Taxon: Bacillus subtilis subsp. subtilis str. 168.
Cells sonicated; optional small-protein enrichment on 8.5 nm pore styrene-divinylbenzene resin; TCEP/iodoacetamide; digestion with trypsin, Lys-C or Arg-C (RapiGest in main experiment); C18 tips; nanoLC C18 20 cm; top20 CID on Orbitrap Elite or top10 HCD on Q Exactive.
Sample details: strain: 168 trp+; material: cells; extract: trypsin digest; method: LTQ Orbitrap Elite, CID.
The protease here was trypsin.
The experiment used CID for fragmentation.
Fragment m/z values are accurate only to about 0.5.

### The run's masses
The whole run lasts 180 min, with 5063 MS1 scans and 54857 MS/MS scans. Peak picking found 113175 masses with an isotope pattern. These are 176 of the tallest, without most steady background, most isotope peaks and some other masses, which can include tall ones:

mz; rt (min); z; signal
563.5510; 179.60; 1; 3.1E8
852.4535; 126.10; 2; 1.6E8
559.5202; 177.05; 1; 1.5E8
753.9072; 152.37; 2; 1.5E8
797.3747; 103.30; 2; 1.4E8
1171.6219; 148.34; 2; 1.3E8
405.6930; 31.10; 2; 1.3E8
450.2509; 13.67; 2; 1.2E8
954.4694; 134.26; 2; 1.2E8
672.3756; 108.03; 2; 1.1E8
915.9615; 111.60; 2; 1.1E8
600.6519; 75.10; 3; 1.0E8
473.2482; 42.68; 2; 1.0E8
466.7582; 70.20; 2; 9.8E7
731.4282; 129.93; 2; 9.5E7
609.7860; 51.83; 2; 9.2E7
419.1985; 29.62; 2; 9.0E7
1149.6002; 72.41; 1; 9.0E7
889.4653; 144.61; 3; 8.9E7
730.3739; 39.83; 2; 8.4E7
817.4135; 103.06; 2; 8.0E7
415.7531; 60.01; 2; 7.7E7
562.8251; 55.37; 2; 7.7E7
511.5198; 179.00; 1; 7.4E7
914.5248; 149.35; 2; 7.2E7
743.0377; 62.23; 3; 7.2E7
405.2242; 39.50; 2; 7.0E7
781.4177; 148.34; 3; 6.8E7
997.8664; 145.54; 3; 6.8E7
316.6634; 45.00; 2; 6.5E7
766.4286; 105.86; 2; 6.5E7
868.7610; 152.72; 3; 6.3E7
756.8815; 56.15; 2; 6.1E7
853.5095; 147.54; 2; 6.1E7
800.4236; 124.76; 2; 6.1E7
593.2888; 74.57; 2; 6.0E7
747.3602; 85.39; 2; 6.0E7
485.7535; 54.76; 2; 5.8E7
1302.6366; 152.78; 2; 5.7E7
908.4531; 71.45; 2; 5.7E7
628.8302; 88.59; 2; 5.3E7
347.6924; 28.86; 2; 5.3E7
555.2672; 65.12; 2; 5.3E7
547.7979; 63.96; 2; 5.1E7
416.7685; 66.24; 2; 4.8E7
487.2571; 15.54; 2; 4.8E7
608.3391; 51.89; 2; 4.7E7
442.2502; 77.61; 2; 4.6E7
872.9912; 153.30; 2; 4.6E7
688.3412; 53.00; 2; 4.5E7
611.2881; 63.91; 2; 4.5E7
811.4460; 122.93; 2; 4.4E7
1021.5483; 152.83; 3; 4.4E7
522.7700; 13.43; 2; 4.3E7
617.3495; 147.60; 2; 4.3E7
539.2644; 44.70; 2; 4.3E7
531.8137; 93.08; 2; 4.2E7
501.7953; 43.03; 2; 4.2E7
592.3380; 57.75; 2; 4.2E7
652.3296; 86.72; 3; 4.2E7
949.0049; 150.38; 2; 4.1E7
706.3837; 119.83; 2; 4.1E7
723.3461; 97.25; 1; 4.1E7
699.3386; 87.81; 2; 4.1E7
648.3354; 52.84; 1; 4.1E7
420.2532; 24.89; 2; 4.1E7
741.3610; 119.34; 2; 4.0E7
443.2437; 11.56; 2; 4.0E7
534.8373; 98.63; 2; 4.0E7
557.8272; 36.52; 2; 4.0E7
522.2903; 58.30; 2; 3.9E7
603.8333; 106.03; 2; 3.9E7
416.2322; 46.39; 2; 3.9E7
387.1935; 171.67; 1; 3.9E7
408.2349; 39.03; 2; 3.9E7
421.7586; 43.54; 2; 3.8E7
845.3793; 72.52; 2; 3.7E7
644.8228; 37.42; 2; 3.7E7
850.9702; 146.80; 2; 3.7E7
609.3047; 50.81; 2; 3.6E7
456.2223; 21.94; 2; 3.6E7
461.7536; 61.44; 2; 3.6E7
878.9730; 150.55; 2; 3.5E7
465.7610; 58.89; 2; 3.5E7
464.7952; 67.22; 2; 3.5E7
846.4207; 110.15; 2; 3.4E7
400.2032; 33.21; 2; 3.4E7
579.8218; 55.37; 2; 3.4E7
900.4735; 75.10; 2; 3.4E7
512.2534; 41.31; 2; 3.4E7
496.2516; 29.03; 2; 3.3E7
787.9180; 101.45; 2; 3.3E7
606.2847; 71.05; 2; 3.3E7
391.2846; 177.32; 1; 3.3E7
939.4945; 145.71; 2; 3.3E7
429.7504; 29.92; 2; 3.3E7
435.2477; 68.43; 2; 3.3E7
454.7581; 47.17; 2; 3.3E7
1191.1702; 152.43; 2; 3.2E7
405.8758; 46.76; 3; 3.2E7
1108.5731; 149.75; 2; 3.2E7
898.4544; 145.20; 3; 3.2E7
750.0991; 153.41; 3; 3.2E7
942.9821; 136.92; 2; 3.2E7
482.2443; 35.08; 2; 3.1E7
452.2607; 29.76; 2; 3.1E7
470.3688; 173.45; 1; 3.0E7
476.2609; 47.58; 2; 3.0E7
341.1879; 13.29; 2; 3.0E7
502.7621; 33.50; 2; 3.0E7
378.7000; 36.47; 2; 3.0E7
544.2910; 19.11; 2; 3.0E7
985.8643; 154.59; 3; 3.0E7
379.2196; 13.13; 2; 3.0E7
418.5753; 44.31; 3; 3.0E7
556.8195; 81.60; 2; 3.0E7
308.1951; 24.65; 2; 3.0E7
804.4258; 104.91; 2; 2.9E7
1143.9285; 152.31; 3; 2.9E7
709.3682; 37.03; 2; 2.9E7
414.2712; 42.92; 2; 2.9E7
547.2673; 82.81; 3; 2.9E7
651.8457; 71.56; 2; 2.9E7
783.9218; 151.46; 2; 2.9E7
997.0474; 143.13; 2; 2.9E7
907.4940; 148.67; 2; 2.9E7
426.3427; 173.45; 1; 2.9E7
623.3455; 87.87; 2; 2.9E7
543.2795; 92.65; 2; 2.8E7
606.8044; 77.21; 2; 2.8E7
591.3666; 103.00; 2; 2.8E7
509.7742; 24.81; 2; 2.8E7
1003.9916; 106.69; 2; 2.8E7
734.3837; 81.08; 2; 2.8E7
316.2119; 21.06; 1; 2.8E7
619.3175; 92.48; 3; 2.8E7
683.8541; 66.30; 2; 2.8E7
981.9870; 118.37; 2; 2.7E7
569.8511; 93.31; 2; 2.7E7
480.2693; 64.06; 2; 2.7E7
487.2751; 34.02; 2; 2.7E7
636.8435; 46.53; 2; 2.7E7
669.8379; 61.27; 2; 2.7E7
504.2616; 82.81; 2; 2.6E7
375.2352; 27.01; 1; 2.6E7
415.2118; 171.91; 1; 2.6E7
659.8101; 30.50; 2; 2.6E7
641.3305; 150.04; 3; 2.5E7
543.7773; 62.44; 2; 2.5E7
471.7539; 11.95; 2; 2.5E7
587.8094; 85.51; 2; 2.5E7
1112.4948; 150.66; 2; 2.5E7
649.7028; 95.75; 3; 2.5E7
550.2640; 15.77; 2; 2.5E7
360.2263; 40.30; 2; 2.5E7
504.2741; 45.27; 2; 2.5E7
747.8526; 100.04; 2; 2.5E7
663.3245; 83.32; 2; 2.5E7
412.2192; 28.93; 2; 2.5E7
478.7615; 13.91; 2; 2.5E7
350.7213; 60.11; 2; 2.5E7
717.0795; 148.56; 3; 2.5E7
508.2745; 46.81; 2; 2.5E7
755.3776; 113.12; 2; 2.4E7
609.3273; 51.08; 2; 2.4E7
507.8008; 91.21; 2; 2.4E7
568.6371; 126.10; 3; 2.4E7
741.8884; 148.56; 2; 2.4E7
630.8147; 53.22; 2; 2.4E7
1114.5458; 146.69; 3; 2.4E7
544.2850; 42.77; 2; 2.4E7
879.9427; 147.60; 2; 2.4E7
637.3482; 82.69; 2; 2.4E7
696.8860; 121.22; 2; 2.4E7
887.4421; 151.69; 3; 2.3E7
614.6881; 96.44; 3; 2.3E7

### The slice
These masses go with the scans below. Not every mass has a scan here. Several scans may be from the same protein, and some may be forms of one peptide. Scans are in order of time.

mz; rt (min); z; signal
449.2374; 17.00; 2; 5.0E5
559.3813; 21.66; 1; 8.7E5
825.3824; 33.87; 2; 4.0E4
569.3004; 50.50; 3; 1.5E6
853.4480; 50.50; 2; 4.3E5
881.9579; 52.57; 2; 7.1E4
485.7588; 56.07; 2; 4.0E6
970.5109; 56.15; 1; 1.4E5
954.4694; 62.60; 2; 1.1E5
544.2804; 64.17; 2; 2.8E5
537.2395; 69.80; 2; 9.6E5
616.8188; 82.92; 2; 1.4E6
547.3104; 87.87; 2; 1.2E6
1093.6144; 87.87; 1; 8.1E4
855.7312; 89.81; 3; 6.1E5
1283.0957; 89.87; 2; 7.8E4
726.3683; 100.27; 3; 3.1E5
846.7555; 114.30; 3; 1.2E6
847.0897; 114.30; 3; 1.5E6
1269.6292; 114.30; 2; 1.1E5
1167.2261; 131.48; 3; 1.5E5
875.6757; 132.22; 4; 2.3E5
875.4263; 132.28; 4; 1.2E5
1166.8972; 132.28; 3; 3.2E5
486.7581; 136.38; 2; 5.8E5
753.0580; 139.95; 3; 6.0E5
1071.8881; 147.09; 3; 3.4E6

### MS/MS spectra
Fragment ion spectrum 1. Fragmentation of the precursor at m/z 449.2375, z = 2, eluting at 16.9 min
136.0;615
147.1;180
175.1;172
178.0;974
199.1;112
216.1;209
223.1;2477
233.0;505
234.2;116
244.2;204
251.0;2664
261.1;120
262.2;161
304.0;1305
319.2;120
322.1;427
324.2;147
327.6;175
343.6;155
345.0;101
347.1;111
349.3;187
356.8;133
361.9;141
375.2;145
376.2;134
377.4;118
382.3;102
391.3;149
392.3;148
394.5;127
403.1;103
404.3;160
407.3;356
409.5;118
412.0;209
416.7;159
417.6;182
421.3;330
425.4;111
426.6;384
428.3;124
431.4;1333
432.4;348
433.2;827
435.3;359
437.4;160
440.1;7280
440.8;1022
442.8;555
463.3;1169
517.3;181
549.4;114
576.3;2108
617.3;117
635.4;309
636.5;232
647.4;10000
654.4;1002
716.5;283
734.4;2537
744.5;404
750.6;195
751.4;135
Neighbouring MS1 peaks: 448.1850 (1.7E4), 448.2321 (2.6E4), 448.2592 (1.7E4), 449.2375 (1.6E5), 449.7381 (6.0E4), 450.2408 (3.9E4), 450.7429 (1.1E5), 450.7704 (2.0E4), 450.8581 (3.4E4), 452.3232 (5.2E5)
Identified fragments: y4+ (463.3); y5+ +I (576.3); y6+ +A (647.4); y7+ +S (734.4); b2+ +YS (251.0); b3+ +A (322.1); b4+ +I (435.3); y7-H2O+ (716.5); b3-H2O+ (304.0); a2+ (223.1); a4+ (407.3); prec-H2O++ (440.1)
ID: YSAINTTK - confident

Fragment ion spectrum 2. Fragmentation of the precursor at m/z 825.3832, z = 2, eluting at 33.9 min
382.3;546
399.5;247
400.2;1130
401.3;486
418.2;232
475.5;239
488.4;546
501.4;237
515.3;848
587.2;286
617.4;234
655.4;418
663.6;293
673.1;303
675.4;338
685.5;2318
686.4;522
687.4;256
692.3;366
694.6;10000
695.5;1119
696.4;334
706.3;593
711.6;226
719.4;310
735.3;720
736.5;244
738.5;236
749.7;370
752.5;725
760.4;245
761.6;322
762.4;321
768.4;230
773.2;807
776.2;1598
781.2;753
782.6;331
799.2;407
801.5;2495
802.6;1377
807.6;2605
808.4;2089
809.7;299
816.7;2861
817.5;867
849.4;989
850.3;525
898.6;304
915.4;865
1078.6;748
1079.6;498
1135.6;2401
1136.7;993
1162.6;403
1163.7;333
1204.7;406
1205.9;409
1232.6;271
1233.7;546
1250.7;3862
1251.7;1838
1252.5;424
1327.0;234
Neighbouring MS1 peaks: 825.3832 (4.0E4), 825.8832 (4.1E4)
Identified fragments: y4+ (488.4); y5+ +E (617.4); y7+ +PS (801.5); y8+ +N (915.4); y9+ +Y (1078.6); y10+ +G (1135.6); y11+ +N[+0.9840] (1250.7); y12++ +H (694.6); y13++ +Y (776.2); b3+ +VYH (400.2); b4+ +N[+0.9840] (515.3); b6+ +GY (735.3); b7+ +N (849.4); b10+ +PSE (1162.6); y8-NH3+ (898.6); y11-H2O+ (1232.6); y11-NH3+ (1233.7); y12-H2O++ (685.5); b3-H2O+ (382.3); prec-H2O++ (816.7); b6+ 13C (736.5); y7+ 13C (802.6); b7+ 13C (850.3); y9+ 13C (1079.6); y10+ 13C (1136.7); b10+ 13C (1163.7); y11+ 13C (1251.7)
ID: VYHN[+0.9840]GYNPSENNIK - confident

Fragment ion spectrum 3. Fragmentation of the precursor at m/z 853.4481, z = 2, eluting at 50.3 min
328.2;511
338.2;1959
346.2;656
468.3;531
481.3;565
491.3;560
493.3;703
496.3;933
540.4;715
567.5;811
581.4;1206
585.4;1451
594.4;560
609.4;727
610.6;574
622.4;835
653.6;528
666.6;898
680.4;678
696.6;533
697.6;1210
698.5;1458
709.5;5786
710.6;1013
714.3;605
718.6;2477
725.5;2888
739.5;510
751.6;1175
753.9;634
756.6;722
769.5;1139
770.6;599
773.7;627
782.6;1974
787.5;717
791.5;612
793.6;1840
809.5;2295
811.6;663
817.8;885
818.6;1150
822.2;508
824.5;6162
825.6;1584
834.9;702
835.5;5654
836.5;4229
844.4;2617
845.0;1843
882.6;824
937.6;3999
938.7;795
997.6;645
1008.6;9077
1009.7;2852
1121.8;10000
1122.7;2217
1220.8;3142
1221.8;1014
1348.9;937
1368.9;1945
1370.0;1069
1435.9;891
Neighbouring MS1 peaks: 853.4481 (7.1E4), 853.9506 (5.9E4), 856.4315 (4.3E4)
Identified fragments: y2+ +YR (338.2); y4+ +NE (581.4); y5+ +K (709.5); y6+ +D (824.5); y7+ +I (937.6); y8+ +A (1008.6); y9+ +I (1121.8); y10+ +V (1220.8); y11+ +Q (1348.9); y12+ +S (1435.9); y12++ (718.6); y14++ +GA (782.6); b7+ (585.4); b8+ +I (698.5); b9+ +A (769.5); b10+ +I (882.6); b11+ +D (997.6); b14+ +KNE (1368.9); y14-H2O++ (773.7); b6-H2O+ (468.3); b7-H2O+ (567.5); b8-H2O+ (680.4); prec-H2O++ (844.4); y5+ 13C (710.6); b9+ 13C (770.6); y6+ 13C (825.6); y7+ 13C (938.7); y8+ 13C (1009.7); y9+ 13C (1122.7); b14+ 13C (1370.0)
ID: AAGASQVIAIDKNEYR - confident

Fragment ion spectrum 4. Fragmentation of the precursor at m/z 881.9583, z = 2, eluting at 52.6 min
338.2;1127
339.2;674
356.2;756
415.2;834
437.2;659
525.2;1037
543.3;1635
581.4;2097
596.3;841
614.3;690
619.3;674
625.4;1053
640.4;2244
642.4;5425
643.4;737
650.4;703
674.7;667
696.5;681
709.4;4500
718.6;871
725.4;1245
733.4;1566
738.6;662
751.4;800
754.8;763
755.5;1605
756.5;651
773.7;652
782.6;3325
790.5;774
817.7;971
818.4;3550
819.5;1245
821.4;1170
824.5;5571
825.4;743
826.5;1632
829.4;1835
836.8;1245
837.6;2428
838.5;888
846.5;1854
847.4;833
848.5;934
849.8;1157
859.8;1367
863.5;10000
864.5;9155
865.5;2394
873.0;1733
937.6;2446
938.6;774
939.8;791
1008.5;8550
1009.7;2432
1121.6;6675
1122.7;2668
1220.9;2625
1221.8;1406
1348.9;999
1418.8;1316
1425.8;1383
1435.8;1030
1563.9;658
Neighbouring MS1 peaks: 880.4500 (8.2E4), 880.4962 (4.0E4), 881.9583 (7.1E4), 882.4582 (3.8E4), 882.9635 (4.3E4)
Against scan 3, this peptide measures about 57.02 Da heavier. The peaks in common include scan 3's y7+, y8+, y9+, y10+, y11+, y12+, y12++ and y14++. Shifted by that mass: scan 3's b7+ to 642.4, b8+ to 755.5, b9+ to 826.5, b10+ to 939.8, b14+ to 1425.8.
Identified fragments: y2+ +YR (338.2); y4+ +NE (581.4); y5+ +K (709.4); y6+ +D (824.5); y7+ +I (937.6); y8+ +A (1008.5); y9+ +I (1121.6); y10+ +V (1220.9); y11+ +Q (1348.9); y12+ +S (1435.8); y12++ (718.6); y14+ +GA (1563.9); y14++ (782.6); y15++ +A (818.4); b5+ (415.2); b6+ +Q (543.3); b7+ +V (642.4); b8+ +I (755.5); b9+ +A (826.5); b10+ +I (939.8); b14+ (1425.8); y12-NH3+ (1418.8); y14-H2O++ (773.7); b6-H2O+ (525.2); b7-NH3+ (625.4); b8-NH3+ (738.6); a7+ (614.3); prec-H2O++ (873.0); b7+ 13C (643.4); b8+ 13C (756.5); y6+ 13C (825.4); y7+ 13C (938.6); y8+ 13C (1009.7); y9+ 13C (1122.7); y10+ 13C (1221.8)
ID: [+57.0215]-AAGASQVIAIDKNEYR - tentative

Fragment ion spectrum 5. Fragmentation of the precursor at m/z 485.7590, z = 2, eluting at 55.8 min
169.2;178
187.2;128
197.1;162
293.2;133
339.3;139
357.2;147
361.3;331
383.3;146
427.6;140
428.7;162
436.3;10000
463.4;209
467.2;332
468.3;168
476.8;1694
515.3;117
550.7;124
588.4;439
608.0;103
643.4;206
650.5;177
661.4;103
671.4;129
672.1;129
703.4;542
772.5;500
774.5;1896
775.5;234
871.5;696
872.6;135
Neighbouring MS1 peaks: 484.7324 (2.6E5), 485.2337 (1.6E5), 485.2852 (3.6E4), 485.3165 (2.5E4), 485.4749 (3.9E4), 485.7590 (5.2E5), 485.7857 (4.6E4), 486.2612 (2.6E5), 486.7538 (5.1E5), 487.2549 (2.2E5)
Identified fragments: y2+ +WR (361.3); y4+ +NI (588.4); y5+ +D (703.4); y6+ +A (774.5); y7+ +P (871.5); y7++ (436.3); b4+ (383.3); prec-H2O++ (476.8); y6+ 13C (775.5); y7+ 13C (872.6)
ID: VPADNIWR - confident

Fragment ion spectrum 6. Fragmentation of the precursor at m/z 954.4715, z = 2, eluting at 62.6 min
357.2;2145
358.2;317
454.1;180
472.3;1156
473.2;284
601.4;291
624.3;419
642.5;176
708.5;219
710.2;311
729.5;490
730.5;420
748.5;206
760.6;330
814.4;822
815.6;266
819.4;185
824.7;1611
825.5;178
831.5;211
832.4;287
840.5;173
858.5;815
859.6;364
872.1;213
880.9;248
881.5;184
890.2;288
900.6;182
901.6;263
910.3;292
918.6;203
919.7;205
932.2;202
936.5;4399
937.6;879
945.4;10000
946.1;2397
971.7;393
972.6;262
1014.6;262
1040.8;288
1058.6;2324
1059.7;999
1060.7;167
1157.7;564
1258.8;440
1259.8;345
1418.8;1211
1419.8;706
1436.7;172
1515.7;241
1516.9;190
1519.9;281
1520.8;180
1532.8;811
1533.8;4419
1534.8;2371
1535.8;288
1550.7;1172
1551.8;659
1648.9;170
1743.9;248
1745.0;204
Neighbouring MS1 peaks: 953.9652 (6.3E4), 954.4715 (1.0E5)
Identified fragments: y3+ +PLK (357.2); y5+ +ED (601.4); y6+ +K (729.5); y7+ +E (858.5); y8+ +I (971.7); y9+ +S (1058.6); y10+ +V (1157.7); y11+ +T (1258.8); y12+ +C[+57.0215] (1418.8); y13+ +T (1519.9); y13++ (760.6); y16++ +MGA (890.2); b9+ (936.5); b14+ (1550.7); y7-H2O+ (840.5); y9-H2O+ (1040.8); b8-H2O+ (831.5); b8-NH3+ (832.4); b9-H2O+ (918.6); b14-H2O+ (1532.8); b14-NH3+ (1533.8); b16-NH3+ (1743.9); y4+ or b5-NH3+ (472.3); y15++ or b15++ (824.7); prec-H2O++ (945.4); y3+ 13C (358.2); y7+ 13C (859.6); b9+ 13C (937.6); y8+ 13C (972.6); y9+ 13C (1059.7); y11+ 13C (1259.8); y12+ 13C (1419.8); y13+ 13C (1520.8); b14-NH3+ 13C (1534.8); b14+ 13C (1551.8); b16-NH3+ 13C (1745.0)
ID: QMGATC[+57.0215]TVSIEKEDPLK selected as M+1 - confident

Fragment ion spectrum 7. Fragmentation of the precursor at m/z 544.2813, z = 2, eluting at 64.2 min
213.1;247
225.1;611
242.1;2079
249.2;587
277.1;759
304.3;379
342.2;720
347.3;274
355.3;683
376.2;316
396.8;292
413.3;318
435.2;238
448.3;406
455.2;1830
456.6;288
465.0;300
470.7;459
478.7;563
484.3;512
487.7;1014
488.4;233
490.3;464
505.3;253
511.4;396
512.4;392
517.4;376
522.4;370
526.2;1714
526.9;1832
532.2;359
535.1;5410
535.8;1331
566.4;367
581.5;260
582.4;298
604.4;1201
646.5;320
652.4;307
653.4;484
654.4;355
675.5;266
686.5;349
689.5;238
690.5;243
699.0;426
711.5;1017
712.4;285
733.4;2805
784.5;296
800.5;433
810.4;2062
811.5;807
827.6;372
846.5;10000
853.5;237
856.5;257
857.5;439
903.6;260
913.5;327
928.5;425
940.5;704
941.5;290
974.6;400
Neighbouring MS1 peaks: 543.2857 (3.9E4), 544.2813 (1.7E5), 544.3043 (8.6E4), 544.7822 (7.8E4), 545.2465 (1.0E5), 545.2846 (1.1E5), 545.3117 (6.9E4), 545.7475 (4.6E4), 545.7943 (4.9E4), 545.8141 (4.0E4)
Identified fragments: y2+ +ER (304.3); y3+ +W (490.3); y4+ +N (604.4); y5+ +E (733.4); y6+ +L (846.5); y7+ +Q (974.6); y7++ (487.7); b2+ +IQ (242.1); b3+ +L (355.3); b4+ +E (484.3); b6+ +NW (784.5); b7+ +E (913.5); b2-NH3+ (225.1); prec-H2O++ (535.1)
ID: IQLENWER - confident

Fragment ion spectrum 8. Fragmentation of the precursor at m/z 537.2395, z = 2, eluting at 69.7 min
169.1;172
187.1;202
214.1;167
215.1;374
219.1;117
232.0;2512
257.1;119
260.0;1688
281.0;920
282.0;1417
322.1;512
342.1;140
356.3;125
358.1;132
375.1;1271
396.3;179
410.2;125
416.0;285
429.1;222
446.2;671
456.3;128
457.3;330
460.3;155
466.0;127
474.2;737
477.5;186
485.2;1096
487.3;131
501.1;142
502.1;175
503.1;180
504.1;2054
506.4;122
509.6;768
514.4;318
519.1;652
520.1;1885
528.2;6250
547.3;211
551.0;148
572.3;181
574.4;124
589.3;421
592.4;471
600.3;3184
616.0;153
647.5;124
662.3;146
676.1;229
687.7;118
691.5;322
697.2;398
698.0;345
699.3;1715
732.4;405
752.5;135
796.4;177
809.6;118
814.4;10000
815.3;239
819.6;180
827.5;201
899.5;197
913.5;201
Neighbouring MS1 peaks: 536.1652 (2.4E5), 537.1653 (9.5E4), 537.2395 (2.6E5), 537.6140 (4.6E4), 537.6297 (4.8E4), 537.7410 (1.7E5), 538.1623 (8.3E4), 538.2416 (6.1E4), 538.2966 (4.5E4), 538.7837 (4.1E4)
Identified fragments: y2+ +FR (322.1); y3+ +Y (485.2); y4+ +D (600.3); y5+ +V (699.3); y6+ +D (814.4); y7+ +V (913.5); b2+ +C[+57.0215]V (260.0); b3+ +D (375.1); b4+ +V (474.2); b5+ +D (589.3); a2+ (232.0); a4+ (446.2); prec-H2O++ (528.2); y6+ 13C (815.3)
ID: C[+57.0215]VDVDYFR - confident

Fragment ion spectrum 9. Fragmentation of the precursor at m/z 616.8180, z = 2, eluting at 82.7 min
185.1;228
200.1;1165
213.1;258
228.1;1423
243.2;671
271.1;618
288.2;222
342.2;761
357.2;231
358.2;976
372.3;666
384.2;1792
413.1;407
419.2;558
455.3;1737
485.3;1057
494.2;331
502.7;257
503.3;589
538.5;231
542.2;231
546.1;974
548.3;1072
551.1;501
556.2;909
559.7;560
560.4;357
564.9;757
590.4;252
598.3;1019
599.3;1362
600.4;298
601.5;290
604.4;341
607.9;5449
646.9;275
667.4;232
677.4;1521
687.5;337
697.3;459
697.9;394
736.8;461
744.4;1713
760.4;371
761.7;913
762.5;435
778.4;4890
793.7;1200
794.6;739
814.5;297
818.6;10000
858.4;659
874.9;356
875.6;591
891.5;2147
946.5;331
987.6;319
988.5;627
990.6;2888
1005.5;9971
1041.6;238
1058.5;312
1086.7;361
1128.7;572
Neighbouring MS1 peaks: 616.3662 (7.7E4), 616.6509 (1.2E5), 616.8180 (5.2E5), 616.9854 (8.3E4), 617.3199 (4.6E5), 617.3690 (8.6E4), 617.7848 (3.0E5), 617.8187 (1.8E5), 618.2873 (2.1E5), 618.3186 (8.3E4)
Identified fragments: y2+ +LR (288.2); y3+ +M (419.2); y4+ +E (548.3); y5+ +E (677.4); y6+ +T (778.4); y7+ +L (891.5); y8+ +N (1005.5); y8++ (503.3); b2+ +NI (228.1); b3+ +N (342.2); b4+ +L (455.3); b5+ +T (556.2); b7+ +EE (814.5); b9+ +ML (1058.5); y2-NH3+ (271.1); y6-H2O+ (760.4); y8-NH3+ (988.5); b5-H2O+ (538.5); b6-H2O+ (667.4); b9-NH3+ (1041.6); a2+ (200.1); prec-H2O++ (607.9)
ID: NINLTEEMLR - confident

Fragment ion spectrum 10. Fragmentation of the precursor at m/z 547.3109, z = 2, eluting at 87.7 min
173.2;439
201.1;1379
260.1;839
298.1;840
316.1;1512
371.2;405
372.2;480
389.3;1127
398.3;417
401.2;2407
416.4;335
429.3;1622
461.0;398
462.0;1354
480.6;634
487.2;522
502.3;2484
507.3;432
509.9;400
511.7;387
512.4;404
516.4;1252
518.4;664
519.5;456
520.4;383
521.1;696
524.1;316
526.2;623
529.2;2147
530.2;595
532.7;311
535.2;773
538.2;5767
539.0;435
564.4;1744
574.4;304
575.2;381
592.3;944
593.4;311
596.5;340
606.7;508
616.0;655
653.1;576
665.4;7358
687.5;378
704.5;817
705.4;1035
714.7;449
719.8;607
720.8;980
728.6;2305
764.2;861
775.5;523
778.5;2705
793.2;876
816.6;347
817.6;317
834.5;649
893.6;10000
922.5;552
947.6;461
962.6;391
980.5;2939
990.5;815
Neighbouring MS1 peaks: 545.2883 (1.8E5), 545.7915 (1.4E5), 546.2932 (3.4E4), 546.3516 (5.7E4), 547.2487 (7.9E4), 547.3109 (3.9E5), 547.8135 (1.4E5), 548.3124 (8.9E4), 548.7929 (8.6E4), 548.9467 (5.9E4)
Identified fragments: y2+ +LK (260.1); y3+ +E (389.3); y4+ +L (502.3); y5+ +Y (665.4); y6+ +I (778.5); y7+ +D (893.6); y8+ +S (980.5); b2+ +LS (201.1); b3+ +D (316.1); b4+ +I (429.3); b5+ +Y (592.3); b6+ +L (705.4); b7+ +E (834.5); b8+ +L (947.6); y3-H2O+ (371.2); y3-NH3+ (372.2); y8-H2O+ (962.6); b3-H2O+ (298.1); a2+ (173.2); a4+ (401.2); prec-H2O++ (538.2); b5+ 13C (593.4)
ID: LSDIYLELK - confident

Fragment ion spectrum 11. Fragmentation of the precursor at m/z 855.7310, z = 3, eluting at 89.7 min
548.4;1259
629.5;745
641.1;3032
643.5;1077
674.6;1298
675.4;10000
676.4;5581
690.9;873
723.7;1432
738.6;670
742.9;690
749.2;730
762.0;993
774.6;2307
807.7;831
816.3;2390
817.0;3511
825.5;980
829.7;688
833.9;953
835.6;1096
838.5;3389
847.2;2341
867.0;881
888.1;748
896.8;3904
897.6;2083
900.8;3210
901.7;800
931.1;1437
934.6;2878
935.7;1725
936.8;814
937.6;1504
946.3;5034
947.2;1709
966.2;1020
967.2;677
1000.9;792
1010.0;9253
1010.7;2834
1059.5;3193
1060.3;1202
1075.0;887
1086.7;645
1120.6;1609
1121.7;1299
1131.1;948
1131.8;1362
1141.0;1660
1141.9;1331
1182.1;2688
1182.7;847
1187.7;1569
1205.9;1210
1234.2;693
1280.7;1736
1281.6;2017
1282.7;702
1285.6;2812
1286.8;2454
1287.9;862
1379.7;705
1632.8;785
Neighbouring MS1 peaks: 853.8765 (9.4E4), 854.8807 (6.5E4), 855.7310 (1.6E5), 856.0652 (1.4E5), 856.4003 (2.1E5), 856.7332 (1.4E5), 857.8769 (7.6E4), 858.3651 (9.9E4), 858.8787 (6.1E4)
Identified fragments: y6+ (675.4); y7+ +V (774.6); y8+ +C[+57.0215] (934.6); y10+ +GE (1120.6); y11+ +C[+57.0215] (1280.7); y11++ (641.1); y12+ +V (1379.7); y17++ (966.2); y20++ +YVS (1141.0); b5+ (548.4); b8+ +SAE (835.6); b12+ (1285.6); b12++ (643.5); b13++ +C[+57.0215] (723.7); b16++ +GEC[+57.0215] (896.8); b17++ +V (946.3); b20++ +PC[+57.0215]L (1131.1); b14-H2O++ (742.9); b15-H2O++ (807.7); y6+ 13C (676.4); y8+ 13C (935.7); y10+ 13C (1121.7); b12+ 13C (1286.8)
ID: VGEYVSAETHIVC[+57.0215]GEC[+57.0215]VPC[+57.0215]LTGK - confident

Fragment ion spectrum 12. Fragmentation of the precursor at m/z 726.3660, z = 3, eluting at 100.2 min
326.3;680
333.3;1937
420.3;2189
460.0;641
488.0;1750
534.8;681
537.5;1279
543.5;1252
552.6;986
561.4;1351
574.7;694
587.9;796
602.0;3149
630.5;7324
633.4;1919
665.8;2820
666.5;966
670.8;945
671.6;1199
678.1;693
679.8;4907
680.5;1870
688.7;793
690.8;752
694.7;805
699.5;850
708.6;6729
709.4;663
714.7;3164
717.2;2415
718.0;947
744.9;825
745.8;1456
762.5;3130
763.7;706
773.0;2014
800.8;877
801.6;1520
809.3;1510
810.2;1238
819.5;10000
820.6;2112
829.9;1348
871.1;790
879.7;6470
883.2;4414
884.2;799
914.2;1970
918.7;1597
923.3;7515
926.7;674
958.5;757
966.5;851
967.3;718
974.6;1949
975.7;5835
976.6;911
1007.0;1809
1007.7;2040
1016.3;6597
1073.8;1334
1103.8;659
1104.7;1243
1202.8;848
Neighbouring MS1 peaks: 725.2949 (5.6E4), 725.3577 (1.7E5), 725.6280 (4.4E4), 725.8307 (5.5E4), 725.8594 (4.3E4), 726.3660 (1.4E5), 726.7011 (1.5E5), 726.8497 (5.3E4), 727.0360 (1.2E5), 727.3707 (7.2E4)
Identified fragments: y3+ +SVK (333.3); y4+ +S (420.3); y6+ +NV (633.4); y7+ +E (762.5); y8+ +G (819.5); y9+ +V (918.7); y9++ (460.0); y10+ +G (975.7); y11+ +E (1104.7); b9+ (974.6); b9++ (488.0); b10+ +V (1073.8); b10++ (537.5); b11+ +E (1202.8); b11++ (602.0); b12++ +G (630.5); b13++ +V (679.8); b14++ +G (708.6); b15++ +E (773.0); b16++ +N (829.9); b17++ +V (879.7); b18++ +S (923.3); b20++ +SV (1016.3); b18-H2O++ (914.2); b20-H2O++ (1007.0); b6-H2O+ or b14-H2O++ (699.5); b19++ or y19++ (966.5); y7+ 13C (763.7); y8+ 13C (820.6); y10+ 13C (976.6)
ID: VFGHEFSGIVEGVGENVSSVK - confident

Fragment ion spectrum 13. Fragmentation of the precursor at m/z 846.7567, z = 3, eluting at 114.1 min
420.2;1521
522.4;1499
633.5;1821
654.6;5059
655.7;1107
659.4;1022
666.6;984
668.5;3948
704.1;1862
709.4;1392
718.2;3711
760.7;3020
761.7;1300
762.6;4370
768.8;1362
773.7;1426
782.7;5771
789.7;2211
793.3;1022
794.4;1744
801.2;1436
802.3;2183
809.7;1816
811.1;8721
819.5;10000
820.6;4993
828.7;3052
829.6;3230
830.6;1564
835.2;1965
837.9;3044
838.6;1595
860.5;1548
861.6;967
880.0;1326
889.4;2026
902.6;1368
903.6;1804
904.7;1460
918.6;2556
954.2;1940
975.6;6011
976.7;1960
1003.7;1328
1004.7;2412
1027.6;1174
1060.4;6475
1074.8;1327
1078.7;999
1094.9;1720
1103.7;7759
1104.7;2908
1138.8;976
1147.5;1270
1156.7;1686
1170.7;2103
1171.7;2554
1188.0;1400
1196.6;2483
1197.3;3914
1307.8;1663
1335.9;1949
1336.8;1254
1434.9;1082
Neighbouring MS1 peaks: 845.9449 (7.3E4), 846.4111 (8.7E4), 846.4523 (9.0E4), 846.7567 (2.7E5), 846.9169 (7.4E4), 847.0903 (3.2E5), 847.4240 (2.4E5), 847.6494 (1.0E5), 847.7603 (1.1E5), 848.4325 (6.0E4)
Relative to scan 12, this peptide measures about 361.17 Da heavier. Shared peaks include scan 12's y4+, y6+, y7+, y8+, y9+ and y10+. Shifted by that mass, divided by the ion's charge: scan 12's b9+ to 1335.9 (b12+ here), b9++ to 668.5 (b12++ here), b10+ to 1434.9 (b13+ here), b10++ to 718.2 (b13++ here), b11++ to 782.7 (b14++ here).
Identified fragments: y4+ (420.2); y6+ +NV (633.5); y7+ +E (762.6); y8+ +G (819.5); y9+ +V (918.6); y10+ +G (975.6); y22++ (1170.7); b9+ (1078.7); b12+ +SGI (1335.9); b12++ (668.5); b13+ +V (1434.9); b13++ (718.2); b14++ +E (782.7); b15++ +G (811.1); b17++ +VG (889.4); b20++ +ENV (1060.4); b21++ +S (1103.7); b23++ +SV (1196.6); b17-H2O++ (880.0); b10-H2O+ or b22++ (1147.5); y8+ 13C (820.6); y10+ 13C (976.7); b12+ 13C (1336.8)
ID: TPYVFGHEFSGIVEGVGENVSSVK - confident

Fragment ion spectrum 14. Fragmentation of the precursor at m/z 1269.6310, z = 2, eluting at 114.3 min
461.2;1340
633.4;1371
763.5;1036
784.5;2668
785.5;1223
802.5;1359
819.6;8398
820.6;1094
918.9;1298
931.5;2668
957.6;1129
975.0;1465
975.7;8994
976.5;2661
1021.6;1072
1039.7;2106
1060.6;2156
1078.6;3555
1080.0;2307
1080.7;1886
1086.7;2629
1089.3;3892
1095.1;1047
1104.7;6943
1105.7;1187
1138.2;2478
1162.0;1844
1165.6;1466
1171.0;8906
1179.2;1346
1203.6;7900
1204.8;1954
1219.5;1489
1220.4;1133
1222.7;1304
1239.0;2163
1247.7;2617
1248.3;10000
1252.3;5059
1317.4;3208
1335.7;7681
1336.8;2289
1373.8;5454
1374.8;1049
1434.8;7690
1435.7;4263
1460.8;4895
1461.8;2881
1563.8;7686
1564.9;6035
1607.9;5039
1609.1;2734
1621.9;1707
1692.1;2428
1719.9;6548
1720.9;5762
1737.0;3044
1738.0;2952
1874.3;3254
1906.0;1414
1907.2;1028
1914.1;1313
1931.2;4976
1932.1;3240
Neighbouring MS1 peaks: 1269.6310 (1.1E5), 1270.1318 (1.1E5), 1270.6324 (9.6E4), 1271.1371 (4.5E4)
Same neutral mass as scan 13, in a different charge state and at about the same time. Shared peaks include scan 13's b9+, b12+, b13+, y6+, y8+, y10+ and y22++.
Identified fragments: y6+ (633.4); y8+ +GE (819.6); y10+ +GV (975.7); y11+ +E (1104.7); y12+ +V (1203.6); y14+ +GI (1373.8); y15+ +S (1460.8); y16+ +F (1607.9); y17+ +E (1737.0); y19+ +GH (1931.2); y20++ +F (1039.7); y21++ +V (1089.3); y22++ +Y (1171.0); y23++ +P (1219.5); b4+ (461.2); b7+ +FGH (802.5); b8+ +E (931.5); b9+ +F (1078.6); b10+ +S (1165.6); b11+ +G (1222.7); b12+ +I (1335.7); b13+ +V (1434.8); b14+ +E (1563.8); b16+ +GV (1719.9); b18+ +GE (1906.0); y10-H2O+ (957.6); b7-H2O+ (784.5); b9-H2O+ (1060.6); b7-H2O+ 13C (785.5); y8+ 13C (820.6); y10+ 13C (976.5); y11+ 13C (1105.7); y12+ 13C (1204.8); b12+ 13C (1336.8); y14+ 13C (1374.8); b13+ 13C (1435.7); y15+ 13C (1461.8); b14+ 13C (1564.9); y16+ 13C (1609.1); b16+ 13C (1720.9); y17+ 13C (1738.0); b18+ 13C (1907.2); y19+ 13C (1932.1)
ID: TPYVFGHEFSGIVEGVGENVSSVK - confident

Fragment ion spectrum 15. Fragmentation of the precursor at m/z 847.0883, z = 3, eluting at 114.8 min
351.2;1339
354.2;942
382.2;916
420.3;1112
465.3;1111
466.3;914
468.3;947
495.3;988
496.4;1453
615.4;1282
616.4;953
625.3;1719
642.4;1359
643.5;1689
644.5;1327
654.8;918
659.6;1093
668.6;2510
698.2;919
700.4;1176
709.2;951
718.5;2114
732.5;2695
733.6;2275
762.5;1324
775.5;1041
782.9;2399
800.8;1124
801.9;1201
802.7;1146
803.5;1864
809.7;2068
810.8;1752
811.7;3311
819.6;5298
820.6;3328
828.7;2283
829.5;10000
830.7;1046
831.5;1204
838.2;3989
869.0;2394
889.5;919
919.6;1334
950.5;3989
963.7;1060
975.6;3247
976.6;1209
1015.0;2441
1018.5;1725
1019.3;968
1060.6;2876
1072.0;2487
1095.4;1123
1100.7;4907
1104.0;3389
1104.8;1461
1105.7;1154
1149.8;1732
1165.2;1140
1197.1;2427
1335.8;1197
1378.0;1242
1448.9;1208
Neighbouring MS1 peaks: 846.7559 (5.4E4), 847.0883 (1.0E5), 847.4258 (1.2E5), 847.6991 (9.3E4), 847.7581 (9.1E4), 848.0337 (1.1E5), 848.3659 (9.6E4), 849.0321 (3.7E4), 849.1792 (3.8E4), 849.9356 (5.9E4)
Identified fragments: y4+ (420.3); y7+ +ENV (762.5); y8+ +G (819.6); y10+ +GV (975.6); y17++ (869.0); b12+ (1335.8); b12++ (668.6); b14++ +VE (782.9); b21++ (1104.0); y6-H2O+ (615.4); y8+ 13C (820.6); y10+ 13C (976.6)
ID: TPYVFGHEFSGIVEGVGENVSSVK selected as M+1 - doubtful / TPYVFGHEFSGIVEGVGEN[+0.9840]VSSVK - doubtful
The 1 Da shift has two readings: isotope or deamidation.

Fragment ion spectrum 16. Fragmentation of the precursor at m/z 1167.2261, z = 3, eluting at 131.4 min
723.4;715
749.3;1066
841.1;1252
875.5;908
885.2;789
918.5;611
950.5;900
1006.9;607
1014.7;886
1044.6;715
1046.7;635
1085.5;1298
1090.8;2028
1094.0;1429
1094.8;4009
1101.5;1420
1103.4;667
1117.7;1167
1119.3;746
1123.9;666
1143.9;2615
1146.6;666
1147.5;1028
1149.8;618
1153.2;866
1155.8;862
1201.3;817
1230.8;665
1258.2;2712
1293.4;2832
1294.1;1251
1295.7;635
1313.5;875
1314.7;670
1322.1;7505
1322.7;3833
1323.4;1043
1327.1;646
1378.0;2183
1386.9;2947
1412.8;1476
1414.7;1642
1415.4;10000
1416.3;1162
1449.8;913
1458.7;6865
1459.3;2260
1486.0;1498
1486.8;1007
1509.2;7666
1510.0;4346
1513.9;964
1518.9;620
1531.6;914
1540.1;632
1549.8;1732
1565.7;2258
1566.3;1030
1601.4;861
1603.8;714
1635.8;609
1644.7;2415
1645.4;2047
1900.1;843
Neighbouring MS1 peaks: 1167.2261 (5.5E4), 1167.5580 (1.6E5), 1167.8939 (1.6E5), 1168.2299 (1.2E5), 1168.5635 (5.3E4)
Identified fragments: y10+ (918.5); y11+ +Q (1046.7); y12+ +A (1117.7); y13+ +I (1230.8); y22++ (1094.0); y23++ +V (1143.9); y26++ +ADL (1293.4); y29++ +GEG (1414.7); y32++ +LTS (1565.7); y34++ +SA (1644.7); b12+ (1101.5); b14-H2O+ (1295.7)
ID: IVSALTSGEGADLVC[+57.0215]EMSGHPSAIAQGLAMAAN[+0.9840]GGR - tentative / IVSALTSGEGADLVC[+57.0215]EMSGHPSAIAQ[+0.9840]GLAMAANGGR - doubtful
These differ only in where the modification sits.

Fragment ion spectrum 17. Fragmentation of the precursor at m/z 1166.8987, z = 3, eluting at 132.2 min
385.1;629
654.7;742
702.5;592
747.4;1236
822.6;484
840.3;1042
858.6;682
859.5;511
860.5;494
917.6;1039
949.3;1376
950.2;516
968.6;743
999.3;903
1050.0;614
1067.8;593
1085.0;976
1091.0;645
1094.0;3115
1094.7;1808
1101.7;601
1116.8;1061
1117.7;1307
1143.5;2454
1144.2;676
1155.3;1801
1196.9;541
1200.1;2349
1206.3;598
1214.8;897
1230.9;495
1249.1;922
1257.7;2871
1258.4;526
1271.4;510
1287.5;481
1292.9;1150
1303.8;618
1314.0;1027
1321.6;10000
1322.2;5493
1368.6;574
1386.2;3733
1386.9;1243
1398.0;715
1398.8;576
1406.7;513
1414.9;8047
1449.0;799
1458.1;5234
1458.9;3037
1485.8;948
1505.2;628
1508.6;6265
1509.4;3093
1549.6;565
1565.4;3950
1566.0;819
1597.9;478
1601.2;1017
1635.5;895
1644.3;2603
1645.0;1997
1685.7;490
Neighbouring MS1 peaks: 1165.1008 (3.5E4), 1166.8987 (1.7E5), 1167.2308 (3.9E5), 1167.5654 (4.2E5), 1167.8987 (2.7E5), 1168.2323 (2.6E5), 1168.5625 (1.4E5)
Identified fragments: y8+ (747.4); y10+ +GL (917.6); y12+ +AQ (1116.8); y18++ (840.3); y20++ +MS (949.3); y22++ +C[+57.0215]E (1094.0); y23++ +V (1143.5); y24++ +L (1200.1); y26++ +AD (1292.9); y30++ (1458.1); y31++ +T (1508.6); b9+ (858.6); b12+ +GAD (1101.7); b13+ +L (1214.8); b14+ +V (1314.0); b11-H2O+ (968.6); b20-H2O++ (999.3)
ID: IVSALTSGEGADLVC[+57.0215]EMSGHPSAIAQGLAMAANGGR - fairly confident

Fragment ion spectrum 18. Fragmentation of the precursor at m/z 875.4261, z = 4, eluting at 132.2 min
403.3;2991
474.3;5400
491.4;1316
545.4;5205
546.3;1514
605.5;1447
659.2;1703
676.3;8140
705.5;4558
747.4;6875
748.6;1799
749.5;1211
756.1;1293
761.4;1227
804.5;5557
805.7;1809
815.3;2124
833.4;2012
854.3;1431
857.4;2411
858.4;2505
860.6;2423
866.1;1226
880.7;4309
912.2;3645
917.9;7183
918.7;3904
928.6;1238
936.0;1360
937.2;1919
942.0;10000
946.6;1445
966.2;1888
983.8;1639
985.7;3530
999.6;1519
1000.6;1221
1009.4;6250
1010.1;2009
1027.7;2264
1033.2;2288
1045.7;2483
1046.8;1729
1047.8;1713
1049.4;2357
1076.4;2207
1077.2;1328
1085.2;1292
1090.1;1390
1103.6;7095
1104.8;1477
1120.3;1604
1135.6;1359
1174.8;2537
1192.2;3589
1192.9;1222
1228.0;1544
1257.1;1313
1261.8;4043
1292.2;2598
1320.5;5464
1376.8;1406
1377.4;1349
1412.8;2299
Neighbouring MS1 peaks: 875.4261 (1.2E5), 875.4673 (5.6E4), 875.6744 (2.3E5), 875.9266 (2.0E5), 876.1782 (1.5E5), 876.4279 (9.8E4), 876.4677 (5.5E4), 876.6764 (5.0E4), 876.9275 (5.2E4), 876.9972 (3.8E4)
Identified fragments: y4+ (403.3); y5+ +A (474.3); y6+ +A (545.4); y7+ +M (676.3); y8+ +A (747.4); y9+ +L (860.6); y11+ +QG (1045.7); y25++ (1257.1); b23++ (1135.6); b24++ +I (1192.2); b25++ +A (1228.0); b27++ +QG (1320.5); b28++ or y28-H2O++ (1376.8); y6+ 13C (546.3); y8+ 13C (748.6); y11+ 13C (1046.8)
ID: IVSALTSGEGADLVC[+57.0215]EMSGHPSAIAQGLAMAANGGR - fairly confident

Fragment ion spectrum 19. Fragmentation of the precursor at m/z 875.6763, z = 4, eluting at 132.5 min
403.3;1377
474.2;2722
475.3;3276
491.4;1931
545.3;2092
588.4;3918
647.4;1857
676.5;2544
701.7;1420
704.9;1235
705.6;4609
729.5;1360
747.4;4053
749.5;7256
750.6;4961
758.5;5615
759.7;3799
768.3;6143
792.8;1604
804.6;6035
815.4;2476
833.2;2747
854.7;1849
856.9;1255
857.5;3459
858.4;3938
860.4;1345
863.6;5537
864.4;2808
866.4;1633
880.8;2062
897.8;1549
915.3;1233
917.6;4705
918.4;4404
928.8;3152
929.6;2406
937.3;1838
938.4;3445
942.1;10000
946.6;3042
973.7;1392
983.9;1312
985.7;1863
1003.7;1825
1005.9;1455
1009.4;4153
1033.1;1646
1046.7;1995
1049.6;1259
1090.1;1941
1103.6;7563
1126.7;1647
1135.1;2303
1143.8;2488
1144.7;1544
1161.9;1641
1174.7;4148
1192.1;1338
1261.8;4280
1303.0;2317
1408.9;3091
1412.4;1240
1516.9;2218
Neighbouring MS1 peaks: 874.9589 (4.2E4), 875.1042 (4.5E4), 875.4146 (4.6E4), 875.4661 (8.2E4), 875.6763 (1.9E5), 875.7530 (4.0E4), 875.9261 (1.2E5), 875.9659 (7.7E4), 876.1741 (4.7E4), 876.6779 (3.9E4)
Identified fragments: y4+ (403.3); y5+ +A (474.2); y6+ +A (545.3); y7+ +M (676.5); y8+ +A (747.4); y9+ +L (860.4); y10+ +G (917.6); b9+ (858.4); b24++ (1192.1); b29++ (1412.4); b23-H2O++ (1126.7)
ID: IVSALTSGEGADLVC[+57.0215]EMSGHPSAIAQGLAMAANGGR selected as M+1 - fairly confident

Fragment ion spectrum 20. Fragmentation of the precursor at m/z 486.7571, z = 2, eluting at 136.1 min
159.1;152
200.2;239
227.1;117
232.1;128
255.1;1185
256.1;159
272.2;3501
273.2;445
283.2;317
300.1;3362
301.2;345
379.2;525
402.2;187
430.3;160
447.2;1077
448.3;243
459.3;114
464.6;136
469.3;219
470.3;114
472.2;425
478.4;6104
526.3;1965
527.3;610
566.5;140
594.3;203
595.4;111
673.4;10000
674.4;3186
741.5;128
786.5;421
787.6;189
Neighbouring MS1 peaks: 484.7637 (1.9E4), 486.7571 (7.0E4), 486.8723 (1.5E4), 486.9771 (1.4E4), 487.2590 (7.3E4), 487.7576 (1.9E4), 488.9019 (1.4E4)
Identified fragments: y2+ +GR (232.1); y3+ +F (379.2); y4+ +F (526.3); y5+ +F (673.4); y6+ +L (786.5); b2+ +WL (300.1); b3+ +F (447.2); b4+ +F (594.3); b5+ +F (741.5); b2-NH3+ (283.2); a2+ (272.2); y4-NH3++ or y4-H2O++ (255.1); b3+ 13C (448.3); y4+ 13C (527.3); y5+ 13C (674.4); y6+ 13C (787.6)
ID: WLFFFGR - confident

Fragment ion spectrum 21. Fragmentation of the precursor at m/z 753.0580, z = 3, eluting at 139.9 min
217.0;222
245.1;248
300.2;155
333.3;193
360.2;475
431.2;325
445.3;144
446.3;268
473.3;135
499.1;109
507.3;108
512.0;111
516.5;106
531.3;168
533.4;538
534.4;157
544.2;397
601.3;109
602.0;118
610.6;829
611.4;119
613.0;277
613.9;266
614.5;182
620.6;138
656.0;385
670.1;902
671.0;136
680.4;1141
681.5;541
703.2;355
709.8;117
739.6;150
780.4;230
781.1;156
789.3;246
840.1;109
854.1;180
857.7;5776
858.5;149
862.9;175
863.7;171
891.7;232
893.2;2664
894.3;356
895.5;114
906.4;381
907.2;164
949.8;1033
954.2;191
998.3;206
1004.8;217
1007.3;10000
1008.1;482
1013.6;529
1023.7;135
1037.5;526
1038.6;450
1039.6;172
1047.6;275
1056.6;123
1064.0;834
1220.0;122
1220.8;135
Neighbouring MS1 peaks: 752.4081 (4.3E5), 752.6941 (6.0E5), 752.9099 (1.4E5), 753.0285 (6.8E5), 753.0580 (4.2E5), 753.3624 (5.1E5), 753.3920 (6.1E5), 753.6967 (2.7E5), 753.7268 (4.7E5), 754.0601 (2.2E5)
Identified fragments: y7+ (891.7); y7++ (446.3); y11++ (703.2); y14++ +PVI (857.7); y15++ +A (893.2); y16++ +L (949.8); y17++ +D (1007.3); y18++ +I (1064.0); b2+ +MI (245.1); b3+ +D (360.2); b5+ +LA (544.2); b11++ (610.6); b14++ +FPL (789.3)
ID: MIDLAPVITHQFPLEEFEK - confident

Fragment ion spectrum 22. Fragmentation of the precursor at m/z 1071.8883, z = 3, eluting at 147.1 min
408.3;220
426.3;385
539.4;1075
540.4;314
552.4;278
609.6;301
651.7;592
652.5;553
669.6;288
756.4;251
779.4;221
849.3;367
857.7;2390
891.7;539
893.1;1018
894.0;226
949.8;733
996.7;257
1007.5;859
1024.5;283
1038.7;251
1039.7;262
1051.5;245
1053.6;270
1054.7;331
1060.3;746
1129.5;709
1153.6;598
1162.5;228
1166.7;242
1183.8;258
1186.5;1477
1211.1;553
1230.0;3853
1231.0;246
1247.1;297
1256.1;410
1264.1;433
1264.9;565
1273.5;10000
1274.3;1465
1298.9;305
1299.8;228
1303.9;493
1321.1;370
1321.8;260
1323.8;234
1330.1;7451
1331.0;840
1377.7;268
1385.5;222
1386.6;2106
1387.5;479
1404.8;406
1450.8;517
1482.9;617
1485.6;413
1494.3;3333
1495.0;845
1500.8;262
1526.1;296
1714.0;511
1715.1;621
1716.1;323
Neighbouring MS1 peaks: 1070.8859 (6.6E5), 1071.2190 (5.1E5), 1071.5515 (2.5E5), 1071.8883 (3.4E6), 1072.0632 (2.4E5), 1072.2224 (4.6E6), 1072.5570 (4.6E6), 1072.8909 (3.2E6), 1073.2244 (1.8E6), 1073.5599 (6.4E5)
Relative to scan 21, this peptide measures about 956.49 Da heavier. Shared peaks include that scan's y14++, y15++ and y17++. Shifted by that mass: that scan's b5+ to 1500.8 (b14+ here).
Identified fragments: y4+ (552.4); y8+ (1038.7); y9+ +Q (1166.7); y11+ +TH (1404.8); y14+ +PVI (1714.0); y14++ (857.7); y15++ +A (893.1); y17++ +DL (1007.5); y20++ +NMI (1186.5); y21++ +S (1230.0); y22++ +S (1273.5); y23++ +I (1330.1); b6+ (669.6); b7+ +S (756.4); b14+ (1500.8); b19++ (1024.5); b5-NH3+ (539.4); y11-H2O+ or y24++ (1386.6); b5-NH3+ 13C (540.4); y14+ 13C (1715.1)
ID: QVSQLISSNMIDLAPVITHQFPLEEFEK - confident

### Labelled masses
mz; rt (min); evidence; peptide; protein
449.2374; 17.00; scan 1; YSAINTTK; sunS
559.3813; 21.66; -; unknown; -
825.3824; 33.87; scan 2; VYHN[+0.9840]GYNPSENNIK; sunS
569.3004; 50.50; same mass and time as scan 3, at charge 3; AAGASQVIAIDKNEYR; tdh
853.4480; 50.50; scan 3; AAGASQVIAIDKNEYR; tdh
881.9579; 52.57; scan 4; [+57.0215]-AAGASQVIAIDKNEYR (uncertain); tdh, if the peptide is right
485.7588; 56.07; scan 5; VPADNIWR; tdh
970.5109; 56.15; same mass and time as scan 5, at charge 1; VPADNIWR; tdh
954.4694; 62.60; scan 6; QMGATC[+57.0215]TVSIEKEDPLK selected as M+1; tdh
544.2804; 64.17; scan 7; IQLENWER; sunS
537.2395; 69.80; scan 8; C[+57.0215]VDVDYFR; sunS
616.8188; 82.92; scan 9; NINLTEEMLR; sunS
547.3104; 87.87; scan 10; LSDIYLELK; sunS
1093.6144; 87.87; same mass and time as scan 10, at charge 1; LSDIYLELK; sunS
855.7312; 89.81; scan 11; VGEYVSAETHIVC[+57.0215]GEC[+57.0215]VPC[+57.0215]LTGK; tdh
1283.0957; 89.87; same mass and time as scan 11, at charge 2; VGEYVSAETHIVC[+57.0215]GEC[+57.0215]VPC[+57.0215]LTGK; tdh
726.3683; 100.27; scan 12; VFGHEFSGIVEGVGENVSSVK; tdh
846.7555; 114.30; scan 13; TPYVFGHEFSGIVEGVGENVSSVK; tdh
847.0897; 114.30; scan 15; TPYVFGHEFSGIVEGVGENVSSVK selected as M+1 (only a guess); tdh, if the peptide is right
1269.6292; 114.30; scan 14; TPYVFGHEFSGIVEGVGENVSSVK; tdh
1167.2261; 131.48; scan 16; IVSALTSGEGADLVC[+57.0215]EMSGHPSAIAQGLAMAAN[+0.9840]GGR (only a guess); tdh, if the peptide is right
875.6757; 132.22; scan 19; IVSALTSGEGADLVC[+57.0215]EMSGHPSAIAQGLAMAANGGR selected as M+1; tdh
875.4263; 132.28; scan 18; IVSALTSGEGADLVC[+57.0215]EMSGHPSAIAQGLAMAANGGR; tdh
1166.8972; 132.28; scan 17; IVSALTSGEGADLVC[+57.0215]EMSGHPSAIAQGLAMAANGGR; tdh
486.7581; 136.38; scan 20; WLFFFGR; sunS
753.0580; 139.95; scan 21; MIDLAPVITHQFPLEEFEK; tdh
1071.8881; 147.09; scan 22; QVSQLISSNMIDLAPVITHQFPLEEFEK; tdh

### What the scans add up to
- Scans 1, 2, 7, 8, 9, 10 and 20: 7 peptides of SPbeta prophage-derived glycosyltransferase SunS (sunS, O31986). These scans cover residues 3-11, 217-230, 236-245, 253-259, 324-331, 359-366 and 378-385 of its 422 residues.
- Scans 3, 5, 6, 11, 12, 13, 14, 17, 18, 19, 21 and 22: 9 peptides of L-threonine 3-dehydrogenase (tdh, O31776). These scans cover residues 62-108, 132-139, 190-205, 211-263 and 303-330 of its 347 residues. Scans 4, 15 and 16 may belong here too.